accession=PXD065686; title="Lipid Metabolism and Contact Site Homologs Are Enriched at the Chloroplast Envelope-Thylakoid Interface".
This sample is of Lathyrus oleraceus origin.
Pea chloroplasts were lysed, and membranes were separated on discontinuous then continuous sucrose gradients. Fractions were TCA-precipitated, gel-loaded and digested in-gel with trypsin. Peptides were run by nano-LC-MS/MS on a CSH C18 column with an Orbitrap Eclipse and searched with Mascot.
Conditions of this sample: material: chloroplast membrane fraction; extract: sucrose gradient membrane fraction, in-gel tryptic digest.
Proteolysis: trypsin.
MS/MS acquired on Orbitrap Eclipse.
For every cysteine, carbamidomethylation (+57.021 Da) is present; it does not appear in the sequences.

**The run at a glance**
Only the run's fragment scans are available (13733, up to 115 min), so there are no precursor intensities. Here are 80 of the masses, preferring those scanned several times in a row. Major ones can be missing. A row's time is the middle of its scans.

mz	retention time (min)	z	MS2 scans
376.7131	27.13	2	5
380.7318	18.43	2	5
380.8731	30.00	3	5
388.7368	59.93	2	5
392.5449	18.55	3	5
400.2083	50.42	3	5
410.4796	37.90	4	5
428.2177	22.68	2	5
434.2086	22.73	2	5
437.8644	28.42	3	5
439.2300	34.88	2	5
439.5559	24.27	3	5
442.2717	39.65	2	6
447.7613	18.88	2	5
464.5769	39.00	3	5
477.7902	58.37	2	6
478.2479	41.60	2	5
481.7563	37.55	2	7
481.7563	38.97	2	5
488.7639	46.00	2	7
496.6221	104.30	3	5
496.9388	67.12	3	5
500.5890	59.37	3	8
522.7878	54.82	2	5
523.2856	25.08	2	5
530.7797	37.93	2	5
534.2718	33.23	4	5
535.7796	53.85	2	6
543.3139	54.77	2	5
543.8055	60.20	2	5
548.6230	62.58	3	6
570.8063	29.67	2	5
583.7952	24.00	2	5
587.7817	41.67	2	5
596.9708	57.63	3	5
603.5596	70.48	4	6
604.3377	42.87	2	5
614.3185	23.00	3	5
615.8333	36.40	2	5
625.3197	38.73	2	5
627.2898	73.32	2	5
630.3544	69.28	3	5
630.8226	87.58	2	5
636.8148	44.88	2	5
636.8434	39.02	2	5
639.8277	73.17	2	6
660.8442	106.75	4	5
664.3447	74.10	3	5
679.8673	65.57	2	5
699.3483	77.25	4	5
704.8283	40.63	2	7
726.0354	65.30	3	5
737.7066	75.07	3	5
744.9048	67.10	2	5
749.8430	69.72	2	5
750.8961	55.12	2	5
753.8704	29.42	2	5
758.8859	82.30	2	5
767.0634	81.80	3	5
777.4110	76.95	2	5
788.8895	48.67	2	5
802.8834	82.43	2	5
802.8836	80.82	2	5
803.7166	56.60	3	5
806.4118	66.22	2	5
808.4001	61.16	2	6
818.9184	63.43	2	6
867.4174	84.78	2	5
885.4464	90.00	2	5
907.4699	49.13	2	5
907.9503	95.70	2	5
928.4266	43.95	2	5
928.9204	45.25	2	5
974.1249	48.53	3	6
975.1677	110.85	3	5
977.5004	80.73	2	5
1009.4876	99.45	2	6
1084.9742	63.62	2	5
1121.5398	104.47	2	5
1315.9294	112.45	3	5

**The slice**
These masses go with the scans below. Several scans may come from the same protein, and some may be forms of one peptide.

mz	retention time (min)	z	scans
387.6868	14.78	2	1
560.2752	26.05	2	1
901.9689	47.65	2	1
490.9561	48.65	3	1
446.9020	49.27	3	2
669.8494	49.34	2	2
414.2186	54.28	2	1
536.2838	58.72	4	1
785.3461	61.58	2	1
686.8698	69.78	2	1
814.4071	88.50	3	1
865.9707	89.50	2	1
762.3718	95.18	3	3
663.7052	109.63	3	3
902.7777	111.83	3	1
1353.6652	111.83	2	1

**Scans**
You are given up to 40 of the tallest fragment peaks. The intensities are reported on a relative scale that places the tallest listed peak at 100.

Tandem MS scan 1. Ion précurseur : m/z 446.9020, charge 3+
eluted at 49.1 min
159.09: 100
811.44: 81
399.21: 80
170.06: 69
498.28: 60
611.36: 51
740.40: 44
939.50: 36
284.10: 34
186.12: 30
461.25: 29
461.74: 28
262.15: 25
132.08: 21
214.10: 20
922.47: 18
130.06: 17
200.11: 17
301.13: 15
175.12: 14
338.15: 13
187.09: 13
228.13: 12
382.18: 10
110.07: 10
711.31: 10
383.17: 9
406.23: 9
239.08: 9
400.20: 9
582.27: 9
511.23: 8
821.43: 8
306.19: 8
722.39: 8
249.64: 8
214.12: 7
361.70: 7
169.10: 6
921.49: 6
Ion assignments: imm H (110.07), imm W (159.09), y1 (175.12), internal NV-CO (186.12), y3^2 (200.11), internal NV (214.12), internal VQ (228.13), y4^2 (249.64), y2 (262.15), b2-NH3 (284.10), b2 (301.13), y5^2 (306.19), y6-H2O^2 (361.70), b3-NH3 (383.17), y3 (399.21), y7^2 (406.23), y8-H2O^2 (461.25), y8-NH3^2 (461.74), y4 (498.28), b4-NH3 (511.23), b5-NH3 (582.27), y5 (611.36), b6-NH3 (711.31), y6-H2O (722.39), y6 (740.40), y7 (811.44), y8-H2O (921.49), b8-H2O (922.47), y8 (939.50)
Rank 1: WNVQAELVHSR (0.99)

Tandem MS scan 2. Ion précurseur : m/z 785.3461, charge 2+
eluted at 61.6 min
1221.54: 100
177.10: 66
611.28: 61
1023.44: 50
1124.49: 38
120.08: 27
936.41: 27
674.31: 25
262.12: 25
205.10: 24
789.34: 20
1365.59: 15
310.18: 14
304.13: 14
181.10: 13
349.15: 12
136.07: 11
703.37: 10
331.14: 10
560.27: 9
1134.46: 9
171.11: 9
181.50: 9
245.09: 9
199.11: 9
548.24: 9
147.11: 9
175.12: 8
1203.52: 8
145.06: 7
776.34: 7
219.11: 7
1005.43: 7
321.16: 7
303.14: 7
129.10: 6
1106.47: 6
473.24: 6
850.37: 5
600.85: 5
Ion assignments: imm F (120.08), y1-H2O (129.10), imm Y (136.07), internal GS (145.06), y1 (147.11), internal PT-CO (171.11), a2 (177.10), internal PT-H2O (181.10), internal PT (199.11), b2 (205.10), b3 (262.12), y2 (310.18), a4 (321.16), b4-H2O (331.14), b4 (349.15), y3 (473.24), internal PTSFD (548.24), y4 (560.27), y10^2 (611.28), y5 (674.31), precursor-H2O^2 (776.34), y6 (789.34), y7 (936.41), y8-H2O (1005.43), y8 (1023.44), y9-H2O (1106.47), y9 (1124.49), y10-H2O (1203.52), y10 (1221.54), y12 (1365.59)
Rank 1: GFGSPTSFDNSYYK (0.99)

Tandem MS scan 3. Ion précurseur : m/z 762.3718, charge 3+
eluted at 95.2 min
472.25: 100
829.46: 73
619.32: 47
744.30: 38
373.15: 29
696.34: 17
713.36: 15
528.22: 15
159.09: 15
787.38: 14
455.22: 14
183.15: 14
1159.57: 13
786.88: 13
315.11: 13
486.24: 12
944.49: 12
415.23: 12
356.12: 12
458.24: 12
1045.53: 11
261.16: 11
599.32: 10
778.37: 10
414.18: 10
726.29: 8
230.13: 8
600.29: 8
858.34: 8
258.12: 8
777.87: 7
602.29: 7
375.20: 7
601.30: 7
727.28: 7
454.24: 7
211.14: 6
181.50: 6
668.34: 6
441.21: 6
Ion assignments: imm W (159.09), internal PI-CO (183.15), internal PI (211.14), a2 (230.13), b2 (258.12), y2 (261.16), internal PGC (315.11), b3 (373.15), y3 (375.20), internal PGCV (414.18), y7^2 (415.23), y4-H2O (454.24), y4-NH3 (455.22), a4 (458.24), y4 (472.25), b4 (486.24), internal PGCVN (528.22), b5 (599.32), y5-NH3 (602.29), y5 (619.32), b6-NH3 (696.34), b6 (713.36), y14-H2O^2 (777.87), y14-NH3^2 (778.37), y14^2 (786.88), y14^2 isotope (787.38), y7 (829.46), y8 (944.49), y9 (1045.53), y10 (1159.57)
Rank 1: WADILNPGCVNTDPIFPNNK (0.99)

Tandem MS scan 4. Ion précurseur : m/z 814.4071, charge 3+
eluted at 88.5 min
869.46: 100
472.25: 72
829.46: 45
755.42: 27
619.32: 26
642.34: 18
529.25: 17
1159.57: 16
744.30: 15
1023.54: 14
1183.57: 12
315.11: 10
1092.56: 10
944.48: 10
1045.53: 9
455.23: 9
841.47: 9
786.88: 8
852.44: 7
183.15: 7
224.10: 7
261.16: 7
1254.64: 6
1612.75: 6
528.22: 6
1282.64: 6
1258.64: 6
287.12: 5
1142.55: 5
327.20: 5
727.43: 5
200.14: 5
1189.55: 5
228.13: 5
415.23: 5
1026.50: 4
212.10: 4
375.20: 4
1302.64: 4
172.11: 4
Relative to scan 3, the neutral mass is about 156.11 Da heavier. Recurring here: that scan's y4, y5, y7, y7^2, y8, y9, y10 and y14^2. Shifted by that mass: that scan's b3 to 529.25 (b4 here), b4 to 642.34 (b5 here), b5 to 755.42 (b6 here), b6 to 869.46 (b7 here).
Ion assignments: internal LN-CO (200.14), internal NP (212.10), internal LN (228.13), y2 (261.16), internal PGC (315.11), y3 (375.20), y7^2 (415.23), y4-NH3 (455.23), y4 (472.25), internal PGCVN (528.22), b4 (529.25), y5 (619.32), b5 (642.34), a6 (727.43), b6 (755.42), y14^2 (786.88), y7 (829.46), a7 (841.47), b7-NH3 (852.44), b7 (869.46), y8 (944.48), b9 (1023.54), y9 (1045.53), y10-NH3 (1142.55), y10 (1159.57), b10 (1183.57), a11 (1254.64), y11 (1258.64), b11 (1282.64), b14 (1612.75)
Rank 1: RWADILNPGCVNTDPIFPNNK (0.99)

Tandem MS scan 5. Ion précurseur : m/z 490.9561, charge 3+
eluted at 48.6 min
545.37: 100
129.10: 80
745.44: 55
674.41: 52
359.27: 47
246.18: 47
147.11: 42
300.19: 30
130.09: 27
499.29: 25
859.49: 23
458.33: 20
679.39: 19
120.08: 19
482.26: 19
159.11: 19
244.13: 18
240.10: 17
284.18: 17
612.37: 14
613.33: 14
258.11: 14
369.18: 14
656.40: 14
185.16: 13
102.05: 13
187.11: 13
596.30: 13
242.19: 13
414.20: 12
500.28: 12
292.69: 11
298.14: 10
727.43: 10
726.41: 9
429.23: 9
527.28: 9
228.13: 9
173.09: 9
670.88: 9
Ion assignments: imm E (102.05), y1-H2O (129.10), y1-NH3 (130.09), y1 (147.11), internal SV-CO (159.11), internal SV (187.11), internal LN (228.13), internal EQ-H2O (240.10), b2 (242.19), y2 (246.18), internal EQ (258.11), internal SVL (300.19), y3 (359.27), internal ESVL (429.23), y4 (458.33), b4-NH3 (482.26), b4 (499.29), y5 (545.37), b5 (612.37), y6-H2O (656.40), y12-NH3^2 (670.88), y6 (674.41), y12^2 (679.39), b6 (726.41), y7-H2O (727.43), y7 (745.44), y8 (859.49)
Rank 1: IKEQLNAESVLVK (0.99)

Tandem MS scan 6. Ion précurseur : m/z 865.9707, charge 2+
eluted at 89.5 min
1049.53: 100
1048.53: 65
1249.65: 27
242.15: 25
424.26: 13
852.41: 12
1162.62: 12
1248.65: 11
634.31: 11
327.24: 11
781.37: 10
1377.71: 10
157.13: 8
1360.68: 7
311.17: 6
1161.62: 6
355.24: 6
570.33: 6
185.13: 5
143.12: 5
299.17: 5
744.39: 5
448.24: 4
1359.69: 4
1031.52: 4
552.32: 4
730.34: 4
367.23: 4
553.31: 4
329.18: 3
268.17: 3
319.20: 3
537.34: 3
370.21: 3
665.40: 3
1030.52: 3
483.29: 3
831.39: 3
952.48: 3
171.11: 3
Ion assignments: internal LG-CO (143.12), a2 (157.13), internal LG (171.11), b2 (185.13), b3 (242.15), internal PVA (268.17), internal GLQ (299.17), internal LQS-H2O (311.17), y3 (319.20), a4 (327.24), internal LQS (329.18), b4 (355.24), y4 (448.24), b5 (483.29), b6-H2O (552.32), b6 (570.33), y6 (634.31), b7-H2O (665.40), y7 (781.37), y8 (852.41), y10-H2O (1030.52), y10 (1048.53), y11 (1161.62), y12 (1248.65), y13-NH3 (1359.69), y13-NH3 isotope (1360.68)
Rank 1: ALGLQSLPVAFGEETAK (0.99)

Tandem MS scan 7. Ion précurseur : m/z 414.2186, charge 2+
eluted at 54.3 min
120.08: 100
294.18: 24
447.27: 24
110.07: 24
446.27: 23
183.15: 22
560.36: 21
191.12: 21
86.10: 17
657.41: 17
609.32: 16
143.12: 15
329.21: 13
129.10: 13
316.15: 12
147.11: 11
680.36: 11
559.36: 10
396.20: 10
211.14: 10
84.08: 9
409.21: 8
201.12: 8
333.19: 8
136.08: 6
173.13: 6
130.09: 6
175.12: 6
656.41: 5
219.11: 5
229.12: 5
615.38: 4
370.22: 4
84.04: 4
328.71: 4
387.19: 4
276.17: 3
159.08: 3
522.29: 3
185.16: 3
Ion assignments: imm K-NH3 (84.08), imm L/I (86.10), imm F (120.08), y1-H2O (129.10), y1-NH3 (130.09), y1 (147.11), internal AS (159.08), internal SL-CO (173.13), a2 (191.12), internal SL (201.12), b2 (219.11), internal LD (229.12), y2-H2O (276.17), y2 (294.18), internal SLD (316.15), internal ASLD (387.19), y3 (409.21), y4 (522.29), y5 (609.32), y6 (680.36)
Rank 1: FASLDFK (0.99)

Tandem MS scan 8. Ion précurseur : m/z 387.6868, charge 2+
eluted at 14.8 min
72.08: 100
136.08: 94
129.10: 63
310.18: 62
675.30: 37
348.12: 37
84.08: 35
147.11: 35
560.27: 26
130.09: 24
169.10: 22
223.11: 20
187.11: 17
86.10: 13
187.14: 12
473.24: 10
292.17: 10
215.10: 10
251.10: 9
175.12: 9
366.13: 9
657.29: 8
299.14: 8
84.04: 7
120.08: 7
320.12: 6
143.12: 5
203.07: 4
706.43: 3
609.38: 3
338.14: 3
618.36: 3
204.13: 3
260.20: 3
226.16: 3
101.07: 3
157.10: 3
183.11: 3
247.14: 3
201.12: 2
Ion assignments: imm V (72.08), imm K-NH3 (84.08), y1-H2O (129.10), y1-NH3 (130.09), y1 (147.11), a2 (187.11), b2 (215.10), y2-H2O (226.16), y4 (473.24), y5 (560.27), y6-H2O (657.29), y6 (675.30)
Rank 1: VDSNDPK (0.75)

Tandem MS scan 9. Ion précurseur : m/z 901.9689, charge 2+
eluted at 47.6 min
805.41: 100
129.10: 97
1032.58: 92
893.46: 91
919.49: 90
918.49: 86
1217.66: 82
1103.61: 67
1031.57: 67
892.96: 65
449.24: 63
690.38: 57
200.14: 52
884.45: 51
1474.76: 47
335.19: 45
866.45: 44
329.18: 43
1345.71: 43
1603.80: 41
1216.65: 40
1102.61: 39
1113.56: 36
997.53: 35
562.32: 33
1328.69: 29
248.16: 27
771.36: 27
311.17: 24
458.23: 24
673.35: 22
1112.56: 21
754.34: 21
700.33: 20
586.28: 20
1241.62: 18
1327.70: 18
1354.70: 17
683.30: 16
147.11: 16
Ion assignments: nothing assigned
Rank 1: not identified

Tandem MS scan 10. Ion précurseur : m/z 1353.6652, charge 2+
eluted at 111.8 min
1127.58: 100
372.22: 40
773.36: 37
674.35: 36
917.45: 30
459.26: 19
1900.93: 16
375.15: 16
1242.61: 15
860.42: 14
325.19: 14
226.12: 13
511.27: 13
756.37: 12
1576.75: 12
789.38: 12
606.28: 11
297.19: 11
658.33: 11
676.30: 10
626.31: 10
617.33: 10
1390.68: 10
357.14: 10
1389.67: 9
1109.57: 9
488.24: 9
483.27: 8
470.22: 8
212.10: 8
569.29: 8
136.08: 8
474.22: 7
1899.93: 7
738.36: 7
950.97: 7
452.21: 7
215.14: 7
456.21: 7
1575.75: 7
Ion assignments: imm Y (136.08), internal PGG (212.10), b2 (215.14), internal PQ (226.12), internal PGGL (325.19), y3 (372.22), internal TGTD (375.15), y4 (459.26), b5-H2O (470.22), b5 (488.24), internal PGGLW (511.27), b6-H2O (569.29), y6 (617.33), b7-H2O (626.31), internal PGGLWF (658.33), y7 (674.35), b8-H2O (789.38), y8 (860.42), y9 (917.45), y11-H2O (1109.57), y11 (1127.58), y12 (1242.61), y13 (1389.67), y13 isotope (1390.68), y14 (1575.75), y14 isotope (1576.75), y18 (1899.93)
Rank 1: LTGTDVGYPGGLWFDPLGWGSASPQK (0.99)

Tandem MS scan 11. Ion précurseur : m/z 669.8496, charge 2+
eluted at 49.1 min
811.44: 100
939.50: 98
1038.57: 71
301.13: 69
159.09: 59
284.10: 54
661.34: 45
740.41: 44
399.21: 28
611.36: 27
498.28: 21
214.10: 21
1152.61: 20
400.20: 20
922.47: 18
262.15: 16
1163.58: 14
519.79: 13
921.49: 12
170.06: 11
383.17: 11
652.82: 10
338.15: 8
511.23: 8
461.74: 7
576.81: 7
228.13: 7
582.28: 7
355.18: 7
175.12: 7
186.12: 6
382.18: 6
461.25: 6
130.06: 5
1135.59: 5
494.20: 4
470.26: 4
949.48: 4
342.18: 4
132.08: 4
Same neutral mass as scan 1, in a different charge state and at about the same time. Shared peaks include that scan's y1, y2, y3, y4, y5, y6, y7 and y8.
Ion assignments: imm W (159.09), y1 (175.12), internal VQ (228.13), y2 (262.15), b2-NH3 (284.10), b2 (301.13), internal NVQ (342.18), b3-H2O (382.18), b3-NH3 (383.17), y3 (399.21), b3 (400.20), y8-H2O^2 (461.25), y8-NH3^2 (461.74), y8^2 (470.26), y4 (498.28), b4-NH3 (511.23), y9^2 (519.79), y10^2 (576.81), y5 (611.36), precursor-NH3^2 (661.34), y6 (740.41), y7 (811.44), y8-H2O (921.49), b8-H2O (922.47), y8 (939.50), y9 (1038.57), y10-NH3 (1135.59), y10 (1152.61)
Rank 1: WNVQAELVHSR (0.99)

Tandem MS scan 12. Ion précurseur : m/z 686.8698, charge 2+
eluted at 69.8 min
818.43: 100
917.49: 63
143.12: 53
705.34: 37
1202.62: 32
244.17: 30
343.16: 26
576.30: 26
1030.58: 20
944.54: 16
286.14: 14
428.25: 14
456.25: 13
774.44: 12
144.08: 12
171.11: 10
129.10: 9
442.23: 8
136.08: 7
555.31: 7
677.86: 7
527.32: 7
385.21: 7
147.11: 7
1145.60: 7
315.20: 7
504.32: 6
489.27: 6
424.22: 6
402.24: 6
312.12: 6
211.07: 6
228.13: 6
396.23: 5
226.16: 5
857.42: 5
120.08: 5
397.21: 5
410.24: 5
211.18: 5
Ion assignments: y1-H2O (129.10), a2 (143.12), y1 (147.11), b2 (171.11), y2-H2O (226.16), b3 (228.13), y2 (244.17), internal IGD (286.14), y3 (315.20), b4 (343.16), y4-NH3 (385.21), y4 (402.24), a5 (428.25), b5 (456.25), y5 (489.27), a6 (527.32), b6 (555.31), y6 (576.30), y7 (705.34), y8 (818.43), y9 (917.49), y10 (1030.58), y11 (1145.60), y12 (1202.62)
Rank 1: GIGDLVLESSSAPK (0.99)

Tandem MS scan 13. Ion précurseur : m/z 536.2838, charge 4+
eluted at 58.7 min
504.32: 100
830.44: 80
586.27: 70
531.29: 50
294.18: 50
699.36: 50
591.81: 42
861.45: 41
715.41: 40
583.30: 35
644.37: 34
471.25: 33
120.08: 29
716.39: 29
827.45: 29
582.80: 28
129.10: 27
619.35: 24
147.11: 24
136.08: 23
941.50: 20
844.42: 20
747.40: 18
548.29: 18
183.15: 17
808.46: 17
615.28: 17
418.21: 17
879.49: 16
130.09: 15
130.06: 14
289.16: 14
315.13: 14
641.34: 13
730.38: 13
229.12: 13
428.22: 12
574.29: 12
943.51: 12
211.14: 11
Ion assignments: imm F (120.08), y1-H2O (129.10), y1-NH3 (130.09), y1 (147.11), internal PI-CO (183.15), internal PI (211.14), internal DI (229.12), y2 (294.18), b3 (471.25), y4 (504.32), b9^2 (548.29), b10-H2O^2 (582.80), b10-NH3^2 (583.30), b4 (586.27), b10^2 (591.81), y5 (619.35), b11^2 (641.34), b5 (699.36), y6-NH3 (730.38), y6 (747.40), b6 (827.45), y7-NH3 (844.42), y7 (861.45), b7 (941.50)
Rank 1: RWQDIKNPGSVNQDPIFK (0.99)

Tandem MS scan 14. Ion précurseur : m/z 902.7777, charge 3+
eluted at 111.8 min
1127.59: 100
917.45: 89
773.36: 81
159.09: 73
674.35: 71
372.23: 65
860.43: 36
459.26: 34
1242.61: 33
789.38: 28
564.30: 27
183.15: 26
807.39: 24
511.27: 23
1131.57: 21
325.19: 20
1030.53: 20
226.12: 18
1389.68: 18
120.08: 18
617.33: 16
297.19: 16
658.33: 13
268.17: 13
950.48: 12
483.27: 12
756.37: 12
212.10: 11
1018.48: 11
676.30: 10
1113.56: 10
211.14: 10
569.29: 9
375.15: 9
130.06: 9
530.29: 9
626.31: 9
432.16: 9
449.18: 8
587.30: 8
Same neutral mass as scan 10, in a different charge state and at about the same time. The peaks in common include that scan's y4, y6, y7, y8, y9, y11, y12 and y13.
Ion assignments: imm F (120.08), imm W (159.09), internal PL-CO (183.15), internal PL (211.14), internal PGG (212.10), internal PQ (226.12), internal PLG (268.17), internal PGGL (325.19), y3 (372.23), internal TGTD (375.15), internal WFD (449.18), y4 (459.26), internal PGGLW (511.27), y5 (530.29), y11^2 (564.30), b6-H2O (569.29), b6 (587.30), y6 (617.33), b7-H2O (626.31), internal PGGLWF (658.33), y7 (674.35), b8-H2O (789.38), b8 (807.39), y8 (860.43), y9 (917.45), y18^2 (950.48), b11 (1018.48), y10 (1030.53), b12-H2O (1113.56), y11 (1127.59), b12 (1131.57), y12 (1242.61), y13 (1389.68)
Rank 1: LTGTDVGYPGGLWFDPLGWGSASPQK (0.99)

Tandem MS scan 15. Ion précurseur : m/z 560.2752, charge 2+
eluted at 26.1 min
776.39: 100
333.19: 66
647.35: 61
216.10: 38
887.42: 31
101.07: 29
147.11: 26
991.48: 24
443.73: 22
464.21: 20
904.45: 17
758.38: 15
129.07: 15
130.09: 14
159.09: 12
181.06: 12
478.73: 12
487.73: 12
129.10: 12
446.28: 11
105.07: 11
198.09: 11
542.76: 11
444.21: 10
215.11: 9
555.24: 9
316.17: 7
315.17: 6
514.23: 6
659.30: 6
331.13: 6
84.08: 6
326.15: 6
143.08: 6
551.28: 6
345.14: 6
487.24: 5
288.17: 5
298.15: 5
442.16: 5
Ion assignments: imm K-NH3 (84.08), a2 (101.07), b2 (129.07), y1-H2O (129.10), y1-NH3 (130.09), y1 (147.11), imm W (159.09), b3-H2O (198.09), b3 (216.10), y5-H2O^2 (315.17), y2-NH3 (316.17), b4-H2O (326.15), internal ESN (331.13), y2 (333.19), internal SQE (345.14), y7-H2O^2 (443.73), y7-NH3^2 (444.21), y3 (446.28), y8-H2O^2 (487.24), y8-NH3^2 (487.73), y5 (647.35), y6-H2O (758.38), y6 (776.39), y7-NH3 (887.42), y7 (904.45), y8 (991.48)
Rank 1: GASQESNIWK (0.99)

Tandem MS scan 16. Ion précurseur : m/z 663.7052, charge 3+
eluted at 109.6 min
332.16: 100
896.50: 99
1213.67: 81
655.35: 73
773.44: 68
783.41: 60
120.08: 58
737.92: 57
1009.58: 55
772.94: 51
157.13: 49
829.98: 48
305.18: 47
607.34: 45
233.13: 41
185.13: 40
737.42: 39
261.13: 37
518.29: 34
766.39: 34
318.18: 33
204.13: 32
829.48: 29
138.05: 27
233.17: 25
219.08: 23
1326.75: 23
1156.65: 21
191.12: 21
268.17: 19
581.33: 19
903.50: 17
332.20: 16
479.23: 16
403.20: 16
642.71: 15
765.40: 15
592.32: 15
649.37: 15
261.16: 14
Ion assignments: imm F (120.08), a2 (157.13), b2 (185.13), y2 (204.13), internal AM(+15.99) (219.08), internal M(+15.99)L-CO (233.13), internal FL-CO (233.17), internal M(+15.99)L (261.13), internal FL (261.16), b3-CH4SO (268.17), y3 (305.18), internal FLG (318.18), b3 (332.16), internal LAF (332.20), internal AM(+15.99)LA (403.20), internal M(+15.99)LAF (479.23), y5 (518.29), y11^2 (607.34), y6 (655.35), y13^2 (737.42), y13^2 isotope (737.92), y7-H2O (765.40), y7-NH3 (766.39), y14^2 (772.94), y14^2 isotope (773.44), y7 (783.41), y15^2 (829.48), y15^2 isotope (829.98), y8 (896.50), y9 (1009.58), y10 (1156.65), y11 (1213.67), y12 (1326.75)
Rank 1: LAM(+15.99)LAFLGFIIQHNVTGK (0.99)

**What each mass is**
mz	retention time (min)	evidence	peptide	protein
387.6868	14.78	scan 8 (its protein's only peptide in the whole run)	VDSNDPK (uncertain)	Uncharacterized protein (A0A9D4XP88), if the peptide is right (rests on one peptide)
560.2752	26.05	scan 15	GASQESNIWK	Chlorophyll synthase, chloroplastic (A0A9D5B443)
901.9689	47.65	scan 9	unassigned	-
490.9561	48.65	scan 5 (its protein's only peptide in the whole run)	IKEQLNAESVLVK	Protein BOLA4, chloroplastic/mitochondrial (A0A9D4W8X2) (rests on one peptide)
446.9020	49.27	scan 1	WNVQAELVHSR	lhaB
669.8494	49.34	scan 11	WNVQAELVHSR	lhaB
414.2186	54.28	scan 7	FASLDFK	DUF155 domain-containing protein (A0A9D4W5Z6)
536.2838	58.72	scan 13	RWQDIKNPGSVNQDPIFK	lhcA-P4
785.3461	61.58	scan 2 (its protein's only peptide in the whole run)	GFGSPTSFDNSYYK	L-ascorbate peroxidase (A0A9D4WNG5) (rests on one peptide)
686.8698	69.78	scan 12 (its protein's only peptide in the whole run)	GIGDLVLESSSAPK	Thioredoxin domain-containing protein (A0A9D5BEL6) (rests on one peptide)
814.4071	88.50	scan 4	RWADILNPGCVNTDPIFPNNK	lhaB
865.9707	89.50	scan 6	ALGLQSLPVAFGEETAK	Chlorophyll synthase, chloroplastic (A0A9D5B443)
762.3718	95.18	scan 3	WADILNPGCVNTDPIFPNNK	lhaB
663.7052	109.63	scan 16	LAM(+15.99)LAFLGFIIQHNVTGK	lhcA-P4
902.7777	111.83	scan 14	LTGTDVGYPGGLWFDPLGWGSASPQK	lhaB
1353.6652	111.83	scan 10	LTGTDVGYPGGLWFDPLGWGSASPQK	lhaB

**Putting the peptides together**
- Scans 1, 3, 4, 10, 11 and 14: 4 peptides of Chlorophyll a-b binding protein, chloroplastic (lhaB, Q41038). These scans cover residues 101-111 and 167-213 of its 269 residues.
- Scans 6 and 15: 2 peptides of Chlorophyll synthase, chloroplastic (KIW84_034137, A0A9D5B443). These scans cover residues 82-91 and 287-303 of its 380 residues.
- Scans 13 and 16: 2 peptides of Chlorophyll a-b binding protein P4, chloroplastic (lhcA-P4, Q9SQL2). These scans cover residues 156-173 and 210-227 of its 252 residues.